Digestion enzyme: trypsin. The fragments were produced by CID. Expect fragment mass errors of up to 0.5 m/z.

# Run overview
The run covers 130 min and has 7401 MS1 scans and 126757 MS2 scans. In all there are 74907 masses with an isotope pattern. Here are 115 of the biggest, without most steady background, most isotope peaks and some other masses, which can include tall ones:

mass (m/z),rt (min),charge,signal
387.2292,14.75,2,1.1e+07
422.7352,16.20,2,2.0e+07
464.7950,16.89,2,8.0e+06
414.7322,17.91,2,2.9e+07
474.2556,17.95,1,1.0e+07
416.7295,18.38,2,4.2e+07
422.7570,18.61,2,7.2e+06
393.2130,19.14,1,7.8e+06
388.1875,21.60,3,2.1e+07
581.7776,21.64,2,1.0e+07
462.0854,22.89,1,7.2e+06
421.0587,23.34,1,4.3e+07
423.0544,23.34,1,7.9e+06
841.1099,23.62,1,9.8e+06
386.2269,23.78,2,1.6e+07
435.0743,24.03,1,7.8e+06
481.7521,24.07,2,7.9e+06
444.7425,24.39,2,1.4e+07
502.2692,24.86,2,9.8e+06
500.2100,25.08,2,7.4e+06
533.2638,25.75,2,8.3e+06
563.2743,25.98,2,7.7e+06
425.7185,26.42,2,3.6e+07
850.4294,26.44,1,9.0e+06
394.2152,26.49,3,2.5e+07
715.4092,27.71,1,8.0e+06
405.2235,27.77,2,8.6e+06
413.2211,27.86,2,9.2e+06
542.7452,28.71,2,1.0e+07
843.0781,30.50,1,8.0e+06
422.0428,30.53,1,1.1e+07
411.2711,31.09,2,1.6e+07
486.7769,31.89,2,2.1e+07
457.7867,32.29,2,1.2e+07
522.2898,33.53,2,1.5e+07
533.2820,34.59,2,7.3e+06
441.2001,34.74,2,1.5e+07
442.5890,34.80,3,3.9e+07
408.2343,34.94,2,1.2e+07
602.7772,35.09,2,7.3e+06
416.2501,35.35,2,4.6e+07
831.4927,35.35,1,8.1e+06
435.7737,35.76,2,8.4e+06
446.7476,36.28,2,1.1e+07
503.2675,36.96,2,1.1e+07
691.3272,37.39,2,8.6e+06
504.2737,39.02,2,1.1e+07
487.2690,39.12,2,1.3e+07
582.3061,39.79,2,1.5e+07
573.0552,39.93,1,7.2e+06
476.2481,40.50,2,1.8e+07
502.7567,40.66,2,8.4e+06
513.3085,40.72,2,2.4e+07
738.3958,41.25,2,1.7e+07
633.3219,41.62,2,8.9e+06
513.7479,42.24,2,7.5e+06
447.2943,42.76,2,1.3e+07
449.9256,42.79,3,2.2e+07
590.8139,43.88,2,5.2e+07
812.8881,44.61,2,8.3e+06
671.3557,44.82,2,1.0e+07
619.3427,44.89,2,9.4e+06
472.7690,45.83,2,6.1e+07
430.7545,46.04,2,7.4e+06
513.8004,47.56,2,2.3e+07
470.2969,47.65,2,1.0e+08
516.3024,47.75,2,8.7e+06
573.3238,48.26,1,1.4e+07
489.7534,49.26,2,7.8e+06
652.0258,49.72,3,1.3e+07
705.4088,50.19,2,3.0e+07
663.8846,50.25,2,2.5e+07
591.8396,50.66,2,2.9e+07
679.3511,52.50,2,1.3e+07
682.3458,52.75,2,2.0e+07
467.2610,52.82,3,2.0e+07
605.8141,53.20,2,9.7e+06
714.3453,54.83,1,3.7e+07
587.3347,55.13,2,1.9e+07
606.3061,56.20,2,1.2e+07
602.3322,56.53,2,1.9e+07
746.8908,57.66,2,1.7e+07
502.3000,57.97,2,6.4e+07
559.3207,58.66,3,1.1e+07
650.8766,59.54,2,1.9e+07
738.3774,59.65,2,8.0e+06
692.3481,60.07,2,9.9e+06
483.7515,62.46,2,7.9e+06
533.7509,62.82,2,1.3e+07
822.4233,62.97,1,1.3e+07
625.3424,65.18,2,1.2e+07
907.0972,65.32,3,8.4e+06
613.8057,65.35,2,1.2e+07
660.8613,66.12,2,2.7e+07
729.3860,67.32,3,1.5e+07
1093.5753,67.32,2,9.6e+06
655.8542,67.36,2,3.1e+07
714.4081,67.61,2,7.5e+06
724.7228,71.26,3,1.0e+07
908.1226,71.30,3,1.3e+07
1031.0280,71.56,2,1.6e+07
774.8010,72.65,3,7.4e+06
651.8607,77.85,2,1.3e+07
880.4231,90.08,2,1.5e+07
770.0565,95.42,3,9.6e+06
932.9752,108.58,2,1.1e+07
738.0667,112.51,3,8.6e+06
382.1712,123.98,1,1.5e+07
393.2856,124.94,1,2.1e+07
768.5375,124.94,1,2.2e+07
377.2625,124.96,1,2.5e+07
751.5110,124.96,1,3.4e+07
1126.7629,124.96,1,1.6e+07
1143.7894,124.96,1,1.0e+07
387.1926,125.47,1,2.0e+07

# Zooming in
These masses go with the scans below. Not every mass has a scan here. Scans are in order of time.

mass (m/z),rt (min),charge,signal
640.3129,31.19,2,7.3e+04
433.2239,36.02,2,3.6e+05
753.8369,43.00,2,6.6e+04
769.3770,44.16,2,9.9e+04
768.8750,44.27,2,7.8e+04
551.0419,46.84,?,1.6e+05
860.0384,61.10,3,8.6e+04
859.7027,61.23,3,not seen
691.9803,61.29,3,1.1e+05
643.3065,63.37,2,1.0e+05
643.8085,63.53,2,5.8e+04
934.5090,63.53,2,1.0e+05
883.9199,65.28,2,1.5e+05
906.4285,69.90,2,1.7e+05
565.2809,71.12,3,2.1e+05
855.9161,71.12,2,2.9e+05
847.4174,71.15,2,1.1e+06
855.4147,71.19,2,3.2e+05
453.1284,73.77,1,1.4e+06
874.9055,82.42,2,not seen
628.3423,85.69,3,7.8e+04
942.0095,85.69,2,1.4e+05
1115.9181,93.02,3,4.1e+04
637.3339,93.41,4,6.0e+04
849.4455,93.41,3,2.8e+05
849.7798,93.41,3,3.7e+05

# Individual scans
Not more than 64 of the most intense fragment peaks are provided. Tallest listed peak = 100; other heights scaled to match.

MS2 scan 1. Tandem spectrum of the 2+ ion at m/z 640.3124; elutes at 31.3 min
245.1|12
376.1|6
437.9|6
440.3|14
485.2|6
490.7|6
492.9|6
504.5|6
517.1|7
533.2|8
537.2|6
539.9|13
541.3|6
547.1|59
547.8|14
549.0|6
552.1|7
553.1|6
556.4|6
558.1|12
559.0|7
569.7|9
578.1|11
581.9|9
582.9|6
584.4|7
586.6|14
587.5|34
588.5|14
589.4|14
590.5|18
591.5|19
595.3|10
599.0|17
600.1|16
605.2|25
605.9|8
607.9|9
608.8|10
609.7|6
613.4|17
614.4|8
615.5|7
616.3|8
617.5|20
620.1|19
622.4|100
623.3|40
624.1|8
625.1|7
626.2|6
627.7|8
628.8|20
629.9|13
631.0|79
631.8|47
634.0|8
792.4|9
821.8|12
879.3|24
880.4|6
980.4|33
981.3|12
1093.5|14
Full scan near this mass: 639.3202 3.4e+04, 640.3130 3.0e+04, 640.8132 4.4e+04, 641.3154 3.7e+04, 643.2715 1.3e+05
Sequence: SVITSQDEAMAK, probability 0.98
Ions assigned:
ion	m/z
precursor-H2O²⁺	631.0
y10²⁺	547.1
y9	980.4
y8	879.3
y8²⁺	440.3
y10	1093.5
y9 M+1	981.3
y7	792.4
b6	616.3
y8 M+1	880.4
y9²⁺	490.7

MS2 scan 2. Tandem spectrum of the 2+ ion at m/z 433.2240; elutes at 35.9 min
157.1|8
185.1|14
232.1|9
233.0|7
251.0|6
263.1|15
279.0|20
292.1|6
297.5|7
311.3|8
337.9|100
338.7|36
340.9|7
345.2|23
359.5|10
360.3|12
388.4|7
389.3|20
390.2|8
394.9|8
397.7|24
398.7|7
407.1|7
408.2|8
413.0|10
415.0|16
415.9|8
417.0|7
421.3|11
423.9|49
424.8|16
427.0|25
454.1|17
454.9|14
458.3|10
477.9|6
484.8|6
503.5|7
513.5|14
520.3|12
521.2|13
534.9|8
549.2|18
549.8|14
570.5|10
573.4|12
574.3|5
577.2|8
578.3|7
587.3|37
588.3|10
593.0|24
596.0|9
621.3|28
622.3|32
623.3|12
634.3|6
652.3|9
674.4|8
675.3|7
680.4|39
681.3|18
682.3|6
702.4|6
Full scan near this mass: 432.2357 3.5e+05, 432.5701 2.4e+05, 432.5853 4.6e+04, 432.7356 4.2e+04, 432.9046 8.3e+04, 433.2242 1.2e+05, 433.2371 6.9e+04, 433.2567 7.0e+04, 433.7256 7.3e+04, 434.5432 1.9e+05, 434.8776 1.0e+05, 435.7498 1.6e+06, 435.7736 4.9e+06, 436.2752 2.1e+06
Sequence: YDELLGR, probability 0.75
Ions assigned:
ion	m/z
precursor-H2O²⁺	423.9
y5	587.3
y3	345.2
b2	279.0
b4	521.2
y5 M+1	588.3
y4	458.3
y2	232.1
b3	408.2
y1-H2O	157.1
a2	251.0
b5	634.3
y6	702.4

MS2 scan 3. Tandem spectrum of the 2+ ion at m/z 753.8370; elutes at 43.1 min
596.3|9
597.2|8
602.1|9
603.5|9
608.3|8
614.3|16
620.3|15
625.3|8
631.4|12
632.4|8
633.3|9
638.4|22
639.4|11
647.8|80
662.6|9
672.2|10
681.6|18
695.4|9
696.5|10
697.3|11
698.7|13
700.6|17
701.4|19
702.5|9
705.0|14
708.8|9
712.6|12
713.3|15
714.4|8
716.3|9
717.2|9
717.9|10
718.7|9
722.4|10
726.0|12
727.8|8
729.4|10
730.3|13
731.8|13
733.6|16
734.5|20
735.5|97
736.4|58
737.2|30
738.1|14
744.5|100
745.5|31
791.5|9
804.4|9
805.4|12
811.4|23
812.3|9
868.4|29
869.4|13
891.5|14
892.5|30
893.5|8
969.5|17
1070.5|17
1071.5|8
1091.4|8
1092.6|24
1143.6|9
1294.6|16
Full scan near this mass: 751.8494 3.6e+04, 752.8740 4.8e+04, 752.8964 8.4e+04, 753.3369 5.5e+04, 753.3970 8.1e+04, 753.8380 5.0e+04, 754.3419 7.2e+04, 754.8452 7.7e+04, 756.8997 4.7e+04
Sequence: GSYGATTGGGPDYFR with an M+1 precursor, probability 0.90
Ions assigned:
ion	m/z
precursor-H2O²⁺	744.5
y8	868.4
y7	811.4
b7	638.4
y10	1070.5
y9	969.5
b7-H2O	620.3
y8 M+1	869.4
y5	697.3
b7 M+1	639.4
y7 M+1	812.3
b8	695.4
y10 M+1	1071.5

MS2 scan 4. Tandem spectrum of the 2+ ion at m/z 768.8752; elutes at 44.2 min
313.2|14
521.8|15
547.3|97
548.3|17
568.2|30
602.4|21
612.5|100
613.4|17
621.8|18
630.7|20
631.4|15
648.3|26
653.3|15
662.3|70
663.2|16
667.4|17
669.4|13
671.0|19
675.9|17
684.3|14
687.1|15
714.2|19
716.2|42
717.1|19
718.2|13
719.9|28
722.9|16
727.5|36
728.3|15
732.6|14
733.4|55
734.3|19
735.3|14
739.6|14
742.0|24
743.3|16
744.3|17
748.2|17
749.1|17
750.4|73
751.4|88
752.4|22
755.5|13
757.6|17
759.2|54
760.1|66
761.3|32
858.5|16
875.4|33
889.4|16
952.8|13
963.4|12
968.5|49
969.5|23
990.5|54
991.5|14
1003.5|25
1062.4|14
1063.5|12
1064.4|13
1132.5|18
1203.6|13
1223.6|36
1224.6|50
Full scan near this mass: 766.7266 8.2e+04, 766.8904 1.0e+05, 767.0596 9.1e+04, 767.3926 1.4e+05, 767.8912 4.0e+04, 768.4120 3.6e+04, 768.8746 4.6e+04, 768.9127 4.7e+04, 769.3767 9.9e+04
Sequence: YLQENQVDPQFR, probability 0.99
Ions assigned:
ion	m/z
y4	547.3
y5	662.3
precursor-H2O²⁺	760.1
b8	990.5
b7	875.4
b5	648.3
y8	1003.5
y9	1132.5
y4 M+1	548.3
y7	889.4
y5 M+1	663.2
b8 M+1	991.5

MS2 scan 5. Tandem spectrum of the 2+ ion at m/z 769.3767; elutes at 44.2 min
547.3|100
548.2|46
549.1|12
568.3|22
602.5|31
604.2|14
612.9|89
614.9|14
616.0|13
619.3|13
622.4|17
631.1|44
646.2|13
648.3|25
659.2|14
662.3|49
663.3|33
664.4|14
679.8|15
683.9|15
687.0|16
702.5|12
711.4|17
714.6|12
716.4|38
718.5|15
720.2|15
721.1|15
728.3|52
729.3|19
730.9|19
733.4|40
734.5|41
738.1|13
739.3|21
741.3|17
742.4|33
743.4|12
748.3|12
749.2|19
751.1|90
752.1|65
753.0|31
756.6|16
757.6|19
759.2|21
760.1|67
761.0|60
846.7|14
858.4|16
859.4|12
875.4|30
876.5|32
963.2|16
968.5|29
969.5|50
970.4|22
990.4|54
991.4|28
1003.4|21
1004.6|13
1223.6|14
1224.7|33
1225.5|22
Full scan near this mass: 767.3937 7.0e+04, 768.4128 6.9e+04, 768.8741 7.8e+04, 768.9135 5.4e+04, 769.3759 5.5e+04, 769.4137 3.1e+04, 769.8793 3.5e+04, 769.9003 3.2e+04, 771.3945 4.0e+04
Sequence: YLQENQVDPQFR with an M+1 precursor, probability 0.99
Ions assigned:
ion	m/z
y4	547.3
precursor-H2O²⁺	760.1
b8	990.4
y5	662.3
y4 M+1	548.2
y10²⁺	631.1
b7	875.4
b8 M+1	991.4
b5	648.3
y8	1003.4
b7-NH3	858.4
y8 M+1	1004.6

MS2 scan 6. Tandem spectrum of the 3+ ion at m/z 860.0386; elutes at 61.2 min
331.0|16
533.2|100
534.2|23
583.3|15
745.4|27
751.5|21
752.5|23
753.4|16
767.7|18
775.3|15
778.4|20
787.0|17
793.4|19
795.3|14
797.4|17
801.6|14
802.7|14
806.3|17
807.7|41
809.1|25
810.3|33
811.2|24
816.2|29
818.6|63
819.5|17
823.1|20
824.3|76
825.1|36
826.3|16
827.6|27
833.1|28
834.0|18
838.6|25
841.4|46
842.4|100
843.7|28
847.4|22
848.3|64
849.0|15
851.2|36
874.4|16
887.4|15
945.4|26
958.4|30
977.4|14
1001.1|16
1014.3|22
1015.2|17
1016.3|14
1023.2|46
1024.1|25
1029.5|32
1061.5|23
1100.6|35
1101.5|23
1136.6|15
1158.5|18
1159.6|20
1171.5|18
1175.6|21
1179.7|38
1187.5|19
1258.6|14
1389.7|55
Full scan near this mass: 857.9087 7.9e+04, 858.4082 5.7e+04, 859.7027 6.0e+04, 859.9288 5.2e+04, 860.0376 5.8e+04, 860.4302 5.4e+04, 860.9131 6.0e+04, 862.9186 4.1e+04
Sequence: MGLGEAADAAAAAAENSENDGKPSENS with an M+1 precursor, probability 0.90
Ions assigned:
ion	m/z
y5	533.2
b22²⁺	1023.2
b25²⁺	1179.7
b13	1100.6
y16²⁺	810.3
b12	1029.5
b11	958.4
b8	745.4
y5 M+1	534.2
b13 M+1	1101.5
b17²⁺	751.5
b14	1171.5
b10	887.4

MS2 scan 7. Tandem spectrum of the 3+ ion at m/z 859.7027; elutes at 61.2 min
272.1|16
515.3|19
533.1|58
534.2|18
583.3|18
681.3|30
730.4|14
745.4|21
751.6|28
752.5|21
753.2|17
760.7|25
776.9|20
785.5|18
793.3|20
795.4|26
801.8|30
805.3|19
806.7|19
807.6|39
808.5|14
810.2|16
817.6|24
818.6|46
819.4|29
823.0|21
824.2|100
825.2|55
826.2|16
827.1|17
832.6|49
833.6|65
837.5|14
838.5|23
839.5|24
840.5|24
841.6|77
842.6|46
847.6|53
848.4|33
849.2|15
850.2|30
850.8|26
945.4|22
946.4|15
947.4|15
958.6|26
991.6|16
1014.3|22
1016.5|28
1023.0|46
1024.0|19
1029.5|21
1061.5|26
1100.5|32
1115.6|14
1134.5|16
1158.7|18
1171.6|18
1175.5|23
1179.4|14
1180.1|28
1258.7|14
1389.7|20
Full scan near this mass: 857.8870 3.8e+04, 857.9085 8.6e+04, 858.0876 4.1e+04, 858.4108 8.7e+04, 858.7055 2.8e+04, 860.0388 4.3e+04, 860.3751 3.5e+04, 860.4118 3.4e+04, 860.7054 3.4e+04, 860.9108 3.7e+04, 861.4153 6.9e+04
Sequence: MGLGEAADAAAAAAENSENDGKPSENS, probability 0.90
Ions assigned:
ion	m/z
y8	833.6
y5	533.1
b22²⁺	1023.0
b13	1100.5
b17²⁺	751.6
b11	958.6
b8	745.4
b12	1029.5
y5-H2O or b12²⁺	515.3
b14	1171.6
y5 M+1	534.2
b25²⁺	1179.4

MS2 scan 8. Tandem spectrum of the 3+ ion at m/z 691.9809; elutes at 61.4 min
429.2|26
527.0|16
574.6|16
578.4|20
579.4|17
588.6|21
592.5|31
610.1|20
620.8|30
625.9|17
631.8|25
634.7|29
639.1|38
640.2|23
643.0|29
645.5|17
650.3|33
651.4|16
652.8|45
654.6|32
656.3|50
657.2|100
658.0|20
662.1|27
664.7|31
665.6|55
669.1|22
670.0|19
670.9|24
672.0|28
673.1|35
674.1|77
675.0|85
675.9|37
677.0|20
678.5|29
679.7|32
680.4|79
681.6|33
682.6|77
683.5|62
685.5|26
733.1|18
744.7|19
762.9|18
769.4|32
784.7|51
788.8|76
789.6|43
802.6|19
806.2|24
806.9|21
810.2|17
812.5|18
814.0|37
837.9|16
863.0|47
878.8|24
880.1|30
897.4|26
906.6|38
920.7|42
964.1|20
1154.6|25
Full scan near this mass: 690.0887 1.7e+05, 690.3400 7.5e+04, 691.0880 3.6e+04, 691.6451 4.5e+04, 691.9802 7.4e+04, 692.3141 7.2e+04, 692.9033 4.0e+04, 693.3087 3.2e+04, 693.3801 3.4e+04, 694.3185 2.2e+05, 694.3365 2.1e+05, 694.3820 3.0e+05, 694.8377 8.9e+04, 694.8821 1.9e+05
Sequence: KASGQSEEDMLQC(+57.02)FIDSK with an M+1 precursor, probability 0.70
Ions assigned:
ion	m/z
b15²⁺	863.0
b12²⁺	652.8
b16²⁺	920.7
y6	769.4
y7	897.4
b11²⁺	588.6
b17²⁺ or y17-H2O²⁺	964.1
b13²⁺	733.1

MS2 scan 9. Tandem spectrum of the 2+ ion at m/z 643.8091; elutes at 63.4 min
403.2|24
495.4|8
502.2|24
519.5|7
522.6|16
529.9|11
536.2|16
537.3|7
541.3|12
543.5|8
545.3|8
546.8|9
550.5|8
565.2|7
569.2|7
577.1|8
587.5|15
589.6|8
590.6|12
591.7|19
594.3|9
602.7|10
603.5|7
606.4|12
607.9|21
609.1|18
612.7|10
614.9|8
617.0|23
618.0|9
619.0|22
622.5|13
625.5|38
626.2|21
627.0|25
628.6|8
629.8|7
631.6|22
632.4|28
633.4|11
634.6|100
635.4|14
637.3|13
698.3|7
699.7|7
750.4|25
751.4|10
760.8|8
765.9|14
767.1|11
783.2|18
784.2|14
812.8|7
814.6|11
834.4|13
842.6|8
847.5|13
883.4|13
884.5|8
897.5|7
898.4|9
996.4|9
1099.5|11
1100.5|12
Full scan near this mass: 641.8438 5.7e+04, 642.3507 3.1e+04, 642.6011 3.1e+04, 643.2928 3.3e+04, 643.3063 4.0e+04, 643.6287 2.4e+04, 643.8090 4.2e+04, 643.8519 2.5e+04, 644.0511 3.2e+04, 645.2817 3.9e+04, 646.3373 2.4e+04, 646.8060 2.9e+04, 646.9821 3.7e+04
Sequence: GESDFTFVLDR with an M+1 precursor, probability 0.99
Ions assigned:
ion	m/z
precursor-H2O²⁺	634.6
y5-NH3	632.4
y6	750.4
y3	403.2
y4	502.2
b5	536.2
b8	883.4
b6	637.3
y9	1099.5
y5-NH3 M+1	633.4
y6 M+1	751.4
b9	996.4
b8 M+1	884.5
y10²⁺	614.9
b5 M+1	537.3
y7	897.5

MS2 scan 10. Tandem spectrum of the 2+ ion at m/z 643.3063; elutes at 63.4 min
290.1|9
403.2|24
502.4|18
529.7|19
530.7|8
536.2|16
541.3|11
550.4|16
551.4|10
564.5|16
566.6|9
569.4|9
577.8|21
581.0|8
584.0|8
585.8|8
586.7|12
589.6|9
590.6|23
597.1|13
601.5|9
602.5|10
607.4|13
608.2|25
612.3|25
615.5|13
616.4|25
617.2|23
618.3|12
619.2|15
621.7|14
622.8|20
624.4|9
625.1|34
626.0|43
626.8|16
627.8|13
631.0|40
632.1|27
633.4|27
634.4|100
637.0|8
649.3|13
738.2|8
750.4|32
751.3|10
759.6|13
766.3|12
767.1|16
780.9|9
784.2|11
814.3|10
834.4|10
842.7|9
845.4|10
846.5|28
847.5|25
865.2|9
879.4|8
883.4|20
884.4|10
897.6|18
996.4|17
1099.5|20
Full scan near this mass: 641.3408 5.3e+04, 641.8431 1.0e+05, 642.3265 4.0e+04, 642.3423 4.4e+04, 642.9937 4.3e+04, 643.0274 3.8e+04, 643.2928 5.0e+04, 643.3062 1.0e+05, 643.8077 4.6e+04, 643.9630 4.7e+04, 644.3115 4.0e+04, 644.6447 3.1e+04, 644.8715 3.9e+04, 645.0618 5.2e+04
Sequence: GESDFTFVLDR, probability 0.99
Ions assigned:
ion	m/z
precursor-H2O²⁺	634.4
y6	750.4
y3	403.2
y9	1099.5
b8	883.4
y4	502.4
y7	897.6
b9	996.4
y9²⁺	550.4
b5	536.2
b6-H2O	619.2
y5	649.3
b7-H2O	766.3
b7	784.2
b8 M+1	884.4
y6 M+1	751.3
y2	290.1

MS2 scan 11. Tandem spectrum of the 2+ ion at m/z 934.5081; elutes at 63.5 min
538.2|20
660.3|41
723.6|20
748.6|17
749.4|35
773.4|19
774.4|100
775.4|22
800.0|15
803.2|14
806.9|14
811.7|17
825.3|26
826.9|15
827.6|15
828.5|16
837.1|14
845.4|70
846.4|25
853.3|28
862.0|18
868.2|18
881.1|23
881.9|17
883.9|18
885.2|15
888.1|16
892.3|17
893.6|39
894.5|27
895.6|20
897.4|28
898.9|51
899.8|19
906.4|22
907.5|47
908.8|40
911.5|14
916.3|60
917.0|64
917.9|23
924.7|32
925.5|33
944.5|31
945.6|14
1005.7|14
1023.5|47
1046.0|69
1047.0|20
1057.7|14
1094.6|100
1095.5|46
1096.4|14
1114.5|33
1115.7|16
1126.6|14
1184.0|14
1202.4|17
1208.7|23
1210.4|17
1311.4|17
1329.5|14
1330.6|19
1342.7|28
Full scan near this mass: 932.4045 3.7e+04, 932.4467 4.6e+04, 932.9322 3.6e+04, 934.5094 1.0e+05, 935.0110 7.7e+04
Sequence: AQAAALDLGLVANPTESVK, probability 0.90
Ions assigned:
ion	m/z
y7	774.4
b12	1094.6
y8	845.4
y18²⁺	898.9
b10-NH3	907.5
b11	1023.5
b12 M+1	1095.5
y6	660.3
precursor-H2O²⁺	925.5
y11	1114.5
y9	944.5
y13	1342.7
y8 M+1	846.4
b13	1208.7
b10-H2O	906.4
y7 M+1	775.4
y10	1057.7
y9 M+1	945.6

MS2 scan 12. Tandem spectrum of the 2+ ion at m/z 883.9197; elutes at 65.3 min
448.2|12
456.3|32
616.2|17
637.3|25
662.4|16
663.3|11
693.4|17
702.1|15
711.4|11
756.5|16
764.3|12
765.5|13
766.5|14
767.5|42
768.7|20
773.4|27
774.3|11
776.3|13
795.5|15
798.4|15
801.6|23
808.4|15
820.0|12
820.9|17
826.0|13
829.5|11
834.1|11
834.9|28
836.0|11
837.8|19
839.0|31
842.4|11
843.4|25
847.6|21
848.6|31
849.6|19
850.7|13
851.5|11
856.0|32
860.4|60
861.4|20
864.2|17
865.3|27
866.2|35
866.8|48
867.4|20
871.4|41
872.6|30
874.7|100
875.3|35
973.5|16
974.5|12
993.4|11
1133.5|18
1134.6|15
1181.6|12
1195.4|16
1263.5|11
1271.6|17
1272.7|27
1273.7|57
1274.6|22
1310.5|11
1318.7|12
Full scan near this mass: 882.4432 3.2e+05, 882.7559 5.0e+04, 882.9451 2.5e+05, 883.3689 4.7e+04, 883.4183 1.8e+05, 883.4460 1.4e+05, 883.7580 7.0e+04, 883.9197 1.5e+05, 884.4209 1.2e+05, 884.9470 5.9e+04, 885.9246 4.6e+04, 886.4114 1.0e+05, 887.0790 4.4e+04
Sequence: QFLDEC(+57.02)LSSDDPLVK with an M+1 precursor, probability 0.90
Ions assigned:
ion	m/z
precursor-H2O²⁺	874.7
y8	860.4
precursor-NH3²⁺	875.3
y4	456.3
y7	773.4
y8-NH3	843.4
y8 M+1	861.4
y10	1133.5
b5-NH3	616.2
b10	1195.4
y9	973.5
y10 M+1	1134.6
b6-NH3	776.3
y9 M+1	974.5
y8-H2O	842.4
b8	993.4
b11	1310.5
y7 M+1	774.3

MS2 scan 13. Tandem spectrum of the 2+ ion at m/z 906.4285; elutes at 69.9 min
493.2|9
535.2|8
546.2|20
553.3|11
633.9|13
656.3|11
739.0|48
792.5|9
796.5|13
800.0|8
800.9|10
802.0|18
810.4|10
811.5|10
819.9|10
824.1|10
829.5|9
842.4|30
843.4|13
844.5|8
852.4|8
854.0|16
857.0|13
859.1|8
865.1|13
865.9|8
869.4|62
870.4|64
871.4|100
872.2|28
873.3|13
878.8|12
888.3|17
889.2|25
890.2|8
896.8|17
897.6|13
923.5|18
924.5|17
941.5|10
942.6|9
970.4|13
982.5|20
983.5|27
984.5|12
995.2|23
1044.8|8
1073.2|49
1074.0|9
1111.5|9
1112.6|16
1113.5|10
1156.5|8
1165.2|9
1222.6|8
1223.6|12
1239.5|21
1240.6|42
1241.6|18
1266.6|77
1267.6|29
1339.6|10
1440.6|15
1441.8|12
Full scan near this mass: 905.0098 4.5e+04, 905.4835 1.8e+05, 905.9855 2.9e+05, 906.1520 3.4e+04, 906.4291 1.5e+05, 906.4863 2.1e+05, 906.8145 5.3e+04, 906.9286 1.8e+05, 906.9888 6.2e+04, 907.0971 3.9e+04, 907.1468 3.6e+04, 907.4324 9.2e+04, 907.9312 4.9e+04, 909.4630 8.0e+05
Sequence: YGDPLPNNVWYGFNR, probability 0.99
Ions assigned:
ion	m/z
b8	871.4
y10	1266.6
y12²⁺	739.0
y6	842.4
y10 M+1	1267.6
b5	546.2
b9	970.4
y13²⁺	796.5
y10²⁺	633.9
y6 M+1	843.4
y5	656.3
y7	941.5
y4	493.2
b10	1156.5

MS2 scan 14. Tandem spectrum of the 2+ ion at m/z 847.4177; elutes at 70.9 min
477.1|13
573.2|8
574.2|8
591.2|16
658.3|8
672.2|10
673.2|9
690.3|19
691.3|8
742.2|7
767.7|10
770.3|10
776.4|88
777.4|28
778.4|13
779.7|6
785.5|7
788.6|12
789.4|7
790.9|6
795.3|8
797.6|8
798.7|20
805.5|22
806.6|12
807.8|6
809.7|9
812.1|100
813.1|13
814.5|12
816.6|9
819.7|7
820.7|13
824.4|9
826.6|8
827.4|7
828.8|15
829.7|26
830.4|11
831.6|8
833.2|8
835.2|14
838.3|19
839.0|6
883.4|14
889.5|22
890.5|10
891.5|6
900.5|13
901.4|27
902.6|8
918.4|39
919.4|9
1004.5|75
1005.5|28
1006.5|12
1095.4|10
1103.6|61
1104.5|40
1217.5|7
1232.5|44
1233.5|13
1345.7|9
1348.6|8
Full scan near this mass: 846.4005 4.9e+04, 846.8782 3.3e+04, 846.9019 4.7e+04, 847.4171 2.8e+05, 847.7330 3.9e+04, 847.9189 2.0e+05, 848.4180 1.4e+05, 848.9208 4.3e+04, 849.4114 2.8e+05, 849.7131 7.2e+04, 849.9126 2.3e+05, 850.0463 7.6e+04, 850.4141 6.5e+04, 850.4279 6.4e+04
Sequence: FSNLEVDLPAMMAQK, probability 0.99
Ions assigned:
ion	m/z
y7	776.4
y9	1004.5
y10	1103.6
y11	1232.5
y10 M+1	1104.5
b8	918.4
y9 M+1	1005.5
y7 M+1	777.4
b8-NH3	901.4
y8	889.5
precursor-H2O²⁺	838.3
b6	690.3
b5	591.2
y11 M+1	1233.5
y4	477.1
b8-H2O	900.5
b6-H2O	672.2
y8 M+1	890.5
b8 M+1	919.4
y12	1345.7
b12	1348.6
b8-NH3 M+1	902.6
b5-H2O	573.2
b5-NH3	574.2
b6 M+1	691.3
b11	1217.5

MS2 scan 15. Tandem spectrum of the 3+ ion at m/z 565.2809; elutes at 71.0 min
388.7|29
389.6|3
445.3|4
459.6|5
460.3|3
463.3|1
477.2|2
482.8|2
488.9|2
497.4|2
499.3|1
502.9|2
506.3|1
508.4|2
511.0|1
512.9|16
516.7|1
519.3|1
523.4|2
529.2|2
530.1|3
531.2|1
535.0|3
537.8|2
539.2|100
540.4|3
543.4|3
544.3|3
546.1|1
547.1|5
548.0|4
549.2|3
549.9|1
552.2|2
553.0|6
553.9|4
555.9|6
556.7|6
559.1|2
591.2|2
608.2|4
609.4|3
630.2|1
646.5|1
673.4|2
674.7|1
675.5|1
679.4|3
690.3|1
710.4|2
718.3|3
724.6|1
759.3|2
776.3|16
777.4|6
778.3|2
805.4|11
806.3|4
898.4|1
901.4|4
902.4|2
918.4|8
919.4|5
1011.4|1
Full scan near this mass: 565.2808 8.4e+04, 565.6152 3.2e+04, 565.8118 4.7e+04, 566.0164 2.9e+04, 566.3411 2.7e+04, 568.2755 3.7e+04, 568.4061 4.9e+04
Same neutral mass as scan 14, at another charge and at about the same time. Shared peaks include that scan's b8, y4 and y7.
Sequence: FSNLEVDLPAMMAQK, probability 0.99
Ions assigned:
ion	m/z
y7²⁺	388.7
y7	776.3
b7	805.4
b8	918.4
y7 M+1	777.4
b8 M+1	919.4
b7 M+1	806.3
y6	679.4
b9²⁺	508.4
y4	477.2

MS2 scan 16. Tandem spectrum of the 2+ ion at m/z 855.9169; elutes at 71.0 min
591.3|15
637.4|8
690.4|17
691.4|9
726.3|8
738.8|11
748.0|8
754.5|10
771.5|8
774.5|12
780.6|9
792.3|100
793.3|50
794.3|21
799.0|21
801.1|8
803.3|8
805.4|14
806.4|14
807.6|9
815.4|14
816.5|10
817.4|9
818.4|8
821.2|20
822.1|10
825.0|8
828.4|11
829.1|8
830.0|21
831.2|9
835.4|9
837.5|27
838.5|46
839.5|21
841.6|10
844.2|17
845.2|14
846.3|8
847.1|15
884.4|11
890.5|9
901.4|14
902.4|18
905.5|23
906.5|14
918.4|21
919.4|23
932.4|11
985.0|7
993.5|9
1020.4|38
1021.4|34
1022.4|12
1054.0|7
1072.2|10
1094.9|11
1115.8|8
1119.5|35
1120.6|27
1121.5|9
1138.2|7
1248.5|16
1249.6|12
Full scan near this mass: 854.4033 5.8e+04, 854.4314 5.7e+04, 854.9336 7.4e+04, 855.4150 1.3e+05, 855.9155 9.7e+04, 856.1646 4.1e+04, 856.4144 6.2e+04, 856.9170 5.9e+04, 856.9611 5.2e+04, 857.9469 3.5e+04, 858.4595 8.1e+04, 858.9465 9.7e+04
Sequence: FSNLEVDLPAM(+15.99)MAQK with an M+1 precursor, probability 0.50; or FSNLEVDLPAMM(+15.99)AQK with an M+1 precursor, probability 0.40
Positional isomers that this scan does not fully resolve.
Ions assigned (first sequence):
ion	m/z
y7	792.3
y7 M+1	793.3
y9	1020.4
y10	1119.5
y10 M+1	1120.6
y8	905.5
b8	918.4
b6	690.4
y11	1248.5
b5	591.3
b8-NH3	901.4
b7	805.4
y8 M+1	906.5
y11 M+1	1249.6
b6 M+1	691.4

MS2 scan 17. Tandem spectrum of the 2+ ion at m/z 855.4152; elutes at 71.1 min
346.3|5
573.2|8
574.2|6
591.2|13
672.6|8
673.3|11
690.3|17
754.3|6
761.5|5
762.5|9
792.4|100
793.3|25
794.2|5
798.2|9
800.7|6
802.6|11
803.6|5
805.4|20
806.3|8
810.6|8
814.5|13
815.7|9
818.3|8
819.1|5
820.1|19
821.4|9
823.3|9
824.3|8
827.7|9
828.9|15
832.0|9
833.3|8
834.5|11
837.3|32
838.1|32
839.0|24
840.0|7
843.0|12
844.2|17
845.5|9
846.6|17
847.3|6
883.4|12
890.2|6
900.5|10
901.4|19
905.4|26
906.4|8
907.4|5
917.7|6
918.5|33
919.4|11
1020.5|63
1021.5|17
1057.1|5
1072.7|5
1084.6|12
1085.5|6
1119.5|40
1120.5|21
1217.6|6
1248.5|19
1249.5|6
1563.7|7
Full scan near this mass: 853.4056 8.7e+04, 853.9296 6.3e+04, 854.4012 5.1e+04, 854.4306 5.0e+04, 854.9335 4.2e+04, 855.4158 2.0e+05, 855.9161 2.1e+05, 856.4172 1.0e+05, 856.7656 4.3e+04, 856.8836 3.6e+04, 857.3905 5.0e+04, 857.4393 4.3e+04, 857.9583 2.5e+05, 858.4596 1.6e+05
Against scan 15, this peptide measures about 15.99 Da heavier. Shared peaks include that scan's b7 and b8. Shifted by that mass: that scan's y7 to 792.4.
Sequence: FSNLEVDLPAMM(+15.99)AQK, probability 0.80; or FSNLEVDLPAM(+15.99)MAQK, probability 0.15
Positional isomers that this scan does not fully resolve.
Ions assigned (first sequence):
ion	m/z
y7	792.4
y9	1020.5
y10	1119.5
b8	918.5
y8	905.4
y7 M+1	793.3
y10 M+1	1120.5
b7	805.4
b8-NH3	901.4
y11	1248.5
y9 M+1	1021.5
b6	690.3
precursor-H2O²⁺	846.6
b5	591.2
b8 M+1	919.4
b6-NH3	673.3
b8-H2O	900.5
b7 M+1	806.3
b5-H2O	573.2
y8 M+1	906.4
b14	1563.7
y11 M+1	1249.5
b11	1217.6
y3	346.3

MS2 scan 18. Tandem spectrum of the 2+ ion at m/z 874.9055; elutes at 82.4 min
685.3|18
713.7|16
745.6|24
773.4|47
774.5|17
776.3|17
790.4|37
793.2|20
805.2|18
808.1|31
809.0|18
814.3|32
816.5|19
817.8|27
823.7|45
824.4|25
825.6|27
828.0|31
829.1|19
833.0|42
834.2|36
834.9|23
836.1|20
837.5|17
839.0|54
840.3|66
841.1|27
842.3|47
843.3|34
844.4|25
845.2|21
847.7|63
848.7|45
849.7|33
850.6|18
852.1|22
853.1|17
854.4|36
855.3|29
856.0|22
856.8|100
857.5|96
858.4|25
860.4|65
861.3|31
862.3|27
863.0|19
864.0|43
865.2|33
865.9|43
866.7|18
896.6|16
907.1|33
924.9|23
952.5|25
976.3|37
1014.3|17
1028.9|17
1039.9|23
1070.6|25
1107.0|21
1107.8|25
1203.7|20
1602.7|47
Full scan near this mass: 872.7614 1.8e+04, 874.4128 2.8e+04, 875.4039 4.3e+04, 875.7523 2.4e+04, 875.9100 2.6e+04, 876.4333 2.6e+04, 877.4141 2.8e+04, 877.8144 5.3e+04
Sequence: (-17.03)-QFLDEC(+57.02)LSSDDPLVK, probability 0.90
Ions assigned:
ion	m/z
y8	860.4
y7	773.4
b14	1602.7
precursor-H2O²⁺	865.9
b8	976.3
y8 M+1	861.3
y7 M+1	774.5
b6	776.3

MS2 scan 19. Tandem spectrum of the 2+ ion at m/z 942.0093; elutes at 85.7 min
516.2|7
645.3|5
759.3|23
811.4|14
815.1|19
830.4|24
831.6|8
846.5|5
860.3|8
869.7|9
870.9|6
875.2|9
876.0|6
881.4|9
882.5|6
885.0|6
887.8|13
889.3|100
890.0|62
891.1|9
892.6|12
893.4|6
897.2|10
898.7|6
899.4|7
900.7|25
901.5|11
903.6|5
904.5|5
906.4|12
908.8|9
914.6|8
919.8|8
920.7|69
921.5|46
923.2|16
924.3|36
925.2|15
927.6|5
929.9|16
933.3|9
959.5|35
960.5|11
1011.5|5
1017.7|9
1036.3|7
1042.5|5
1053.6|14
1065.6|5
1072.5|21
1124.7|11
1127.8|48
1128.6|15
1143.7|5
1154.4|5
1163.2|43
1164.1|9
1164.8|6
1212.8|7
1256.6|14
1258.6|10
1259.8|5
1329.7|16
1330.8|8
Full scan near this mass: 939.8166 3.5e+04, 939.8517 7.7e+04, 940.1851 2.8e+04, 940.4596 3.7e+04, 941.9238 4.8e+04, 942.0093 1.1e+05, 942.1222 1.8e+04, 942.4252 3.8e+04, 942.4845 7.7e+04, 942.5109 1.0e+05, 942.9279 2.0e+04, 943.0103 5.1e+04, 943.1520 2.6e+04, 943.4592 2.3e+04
Sequence: ILLDVADALEANEDLIR, probability 0.99
Ions assigned:
ion	m/z
b9	924.3
y8	959.5
y7	830.4
y6	759.3
y9	1072.5
y12	1329.7
b9 M+1	925.2
b10	1053.6
b8	811.4
b9-H2O	906.4
b11	1124.7
y8 M+1	960.5
y11	1258.6
precursor-H2O²⁺	933.3
y7 M+1	831.6
y12 M+1	1330.8
y4	516.2
y11 M+1	1259.8
y10	1143.7
y5	645.3

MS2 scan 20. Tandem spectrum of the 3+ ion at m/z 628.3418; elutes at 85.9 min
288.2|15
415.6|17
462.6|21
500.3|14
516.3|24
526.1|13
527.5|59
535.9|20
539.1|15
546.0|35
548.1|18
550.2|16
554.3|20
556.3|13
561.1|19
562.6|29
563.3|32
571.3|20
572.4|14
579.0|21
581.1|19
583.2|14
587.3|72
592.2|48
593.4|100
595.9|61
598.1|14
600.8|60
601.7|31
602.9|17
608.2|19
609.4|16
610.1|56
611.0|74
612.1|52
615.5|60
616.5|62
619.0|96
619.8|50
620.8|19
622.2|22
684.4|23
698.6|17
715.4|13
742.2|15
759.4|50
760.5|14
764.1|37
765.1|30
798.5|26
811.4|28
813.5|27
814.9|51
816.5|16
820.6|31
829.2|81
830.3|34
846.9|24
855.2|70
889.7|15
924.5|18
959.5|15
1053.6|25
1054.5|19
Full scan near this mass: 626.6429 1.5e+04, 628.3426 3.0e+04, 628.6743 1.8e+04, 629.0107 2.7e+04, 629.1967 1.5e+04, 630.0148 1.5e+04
The same neutral mass as scan 19, at another charge and at about the same time. Recurring here: scan 19's b8, b9, b10, y4, y6 and y8.
Sequence: ILLDVADALEANEDLIR, probability 0.99
Ions assigned:
ion	m/z
y15²⁺	829.2
b12-H2O²⁺	611.0
b16²⁺	855.2
b10²⁺	527.5
y6	759.4
b8	811.4
y7-NH3	813.5
b15²⁺	798.5
b10	1053.6
y4	516.3
b13²⁺	684.4
b5	554.3
b10 M+1	1054.5
b9	924.5
y2	288.2
y8	959.5
y6 M+1	760.5
y13²⁺	715.4

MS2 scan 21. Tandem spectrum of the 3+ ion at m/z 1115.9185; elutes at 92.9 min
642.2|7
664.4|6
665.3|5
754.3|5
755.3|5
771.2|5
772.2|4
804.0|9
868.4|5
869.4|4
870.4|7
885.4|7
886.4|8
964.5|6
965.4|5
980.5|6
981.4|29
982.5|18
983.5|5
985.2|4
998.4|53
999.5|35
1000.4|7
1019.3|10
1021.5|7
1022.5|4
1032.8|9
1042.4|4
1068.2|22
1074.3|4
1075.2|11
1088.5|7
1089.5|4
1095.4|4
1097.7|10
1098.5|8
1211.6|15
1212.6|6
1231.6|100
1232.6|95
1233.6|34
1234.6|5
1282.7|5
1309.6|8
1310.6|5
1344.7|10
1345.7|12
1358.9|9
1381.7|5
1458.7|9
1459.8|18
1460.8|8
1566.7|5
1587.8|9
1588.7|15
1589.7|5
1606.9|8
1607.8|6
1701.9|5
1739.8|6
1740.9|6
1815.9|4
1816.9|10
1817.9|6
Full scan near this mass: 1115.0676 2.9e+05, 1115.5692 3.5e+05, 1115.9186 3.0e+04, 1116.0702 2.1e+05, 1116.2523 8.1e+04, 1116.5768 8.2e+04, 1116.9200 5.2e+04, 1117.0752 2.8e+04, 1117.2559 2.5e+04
Sequence: RYEFPLQFDIPVAYPQVAPEIELPTLDGK, probability 0.90
Ions assigned:
ion	m/z
b18²⁺	1068.2
y15-H2O	1588.7
y11	1211.6
y19²⁺	1019.3
y10-NH3	1097.7
y15²⁺	804.0
b23²⁺	1358.9
b17²⁺	1032.8
y15	1606.9
b10	1309.6
y10-NH3 M+1	1098.5
b14²⁺	870.4
y16²⁺	885.4
y11 M+1	1212.6
b14	1739.8
b14 M+1	1740.9
y15 M+1	1607.8
y15-H2O M+1	1589.7
y12	1282.7
y13	1381.7
b10 M+1	1310.6

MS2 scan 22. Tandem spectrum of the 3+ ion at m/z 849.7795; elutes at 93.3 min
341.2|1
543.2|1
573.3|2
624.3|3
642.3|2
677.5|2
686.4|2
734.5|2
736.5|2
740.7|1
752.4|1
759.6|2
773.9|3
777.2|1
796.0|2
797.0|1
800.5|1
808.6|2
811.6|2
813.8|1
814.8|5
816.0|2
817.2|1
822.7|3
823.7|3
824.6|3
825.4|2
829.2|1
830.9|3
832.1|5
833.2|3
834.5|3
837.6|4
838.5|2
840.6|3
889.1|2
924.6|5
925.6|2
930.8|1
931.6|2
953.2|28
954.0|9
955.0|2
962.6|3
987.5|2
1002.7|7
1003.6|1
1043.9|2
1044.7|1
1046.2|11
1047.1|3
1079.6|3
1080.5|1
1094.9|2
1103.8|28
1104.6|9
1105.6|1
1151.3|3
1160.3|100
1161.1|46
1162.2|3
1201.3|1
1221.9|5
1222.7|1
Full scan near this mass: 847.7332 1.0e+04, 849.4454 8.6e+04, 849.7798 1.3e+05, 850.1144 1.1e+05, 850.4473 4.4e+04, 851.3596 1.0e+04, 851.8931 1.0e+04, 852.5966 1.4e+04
Sequence: NILDSVGAEADEEKLEFLLAELK with an M+1 precursor, probability 0.99
Ions assigned:
ion	m/z
y21²⁺	1160.3
y17²⁺	953.2
y20²⁺	1103.8
y19²⁺	1046.2
y18²⁺	1002.7
y16²⁺	924.6
y21³⁺	773.9
y14²⁺	824.6
b6-H2O	624.3
b20²⁺	1079.6
y21-H2O²⁺	1151.3
y8	962.6
b18²⁺	987.5
y15²⁺	889.1
y5	573.3
b6	642.3

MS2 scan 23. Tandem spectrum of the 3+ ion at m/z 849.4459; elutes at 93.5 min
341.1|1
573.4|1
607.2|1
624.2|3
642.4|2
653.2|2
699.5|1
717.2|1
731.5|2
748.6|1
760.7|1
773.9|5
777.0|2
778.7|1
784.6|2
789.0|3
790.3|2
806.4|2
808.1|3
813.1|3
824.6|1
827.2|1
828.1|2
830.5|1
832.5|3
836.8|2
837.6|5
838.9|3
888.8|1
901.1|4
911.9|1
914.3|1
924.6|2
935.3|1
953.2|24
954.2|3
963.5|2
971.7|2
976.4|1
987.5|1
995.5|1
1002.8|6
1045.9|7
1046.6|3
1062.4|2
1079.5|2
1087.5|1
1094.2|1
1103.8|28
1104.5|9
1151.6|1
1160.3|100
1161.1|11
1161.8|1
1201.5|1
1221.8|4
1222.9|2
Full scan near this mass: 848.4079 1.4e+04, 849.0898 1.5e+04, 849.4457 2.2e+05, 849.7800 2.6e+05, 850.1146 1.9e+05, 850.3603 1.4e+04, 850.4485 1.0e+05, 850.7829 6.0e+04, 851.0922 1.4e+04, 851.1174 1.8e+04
Sequence: NILDSVGAEADEEKLEFLLAELK, probability 0.99
Ions assigned:
ion	m/z
y21²⁺	1160.3
y20²⁺	1103.8
y17²⁺	953.2
y19²⁺	1045.9
y18²⁺	1002.8
y21³⁺	773.9
y13²⁺	789.0
b6-H2O	624.2
b20²⁺	1079.5
y16²⁺	924.6

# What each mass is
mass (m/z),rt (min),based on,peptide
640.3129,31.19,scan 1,SVITSQDEAMAK
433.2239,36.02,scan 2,YDELLGR (uncertain)
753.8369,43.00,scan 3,GSYGATTGGGPDYFR with an M+1 precursor
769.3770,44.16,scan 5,YLQENQVDPQFR with an M+1 precursor
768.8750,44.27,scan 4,YLQENQVDPQFR
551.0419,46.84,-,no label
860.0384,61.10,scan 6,MGLGEAADAAAAAAENSENDGKPSENS with an M+1 precursor
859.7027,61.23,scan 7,MGLGEAADAAAAAAENSENDGKPSENS
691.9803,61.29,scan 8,KASGQSEEDMLQC(+57.02)FIDSK with an M+1 precursor (uncertain)
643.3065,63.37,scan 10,GESDFTFVLDR
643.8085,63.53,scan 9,GESDFTFVLDR with an M+1 precursor
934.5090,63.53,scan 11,AQAAALDLGLVANPTESVK
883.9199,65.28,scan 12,QFLDEC(+57.02)LSSDDPLVK with an M+1 precursor
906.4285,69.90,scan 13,YGDPLPNNVWYGFNR
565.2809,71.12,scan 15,FSNLEVDLPAMMAQK
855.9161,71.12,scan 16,FSNLEVDLPAM(+15.99)MAQK with an M+1 precursor (site uncertain)
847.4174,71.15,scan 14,FSNLEVDLPAMMAQK
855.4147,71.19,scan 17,FSNLEVDLPAMM(+15.99)AQK (site uncertain)
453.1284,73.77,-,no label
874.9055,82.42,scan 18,(-17.03)-QFLDEC(+57.02)LSSDDPLVK
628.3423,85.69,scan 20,ILLDVADALEANEDLIR
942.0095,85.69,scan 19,ILLDVADALEANEDLIR
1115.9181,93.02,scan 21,RYEFPLQFDIPVAYPQVAPEIELPTLDGK
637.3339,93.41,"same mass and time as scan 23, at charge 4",NILDSVGAEADEEKLEFLLAELK
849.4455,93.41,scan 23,NILDSVGAEADEEKLEFLLAELK
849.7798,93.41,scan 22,NILDSVGAEADEEKLEFLLAELK with an M+1 precursor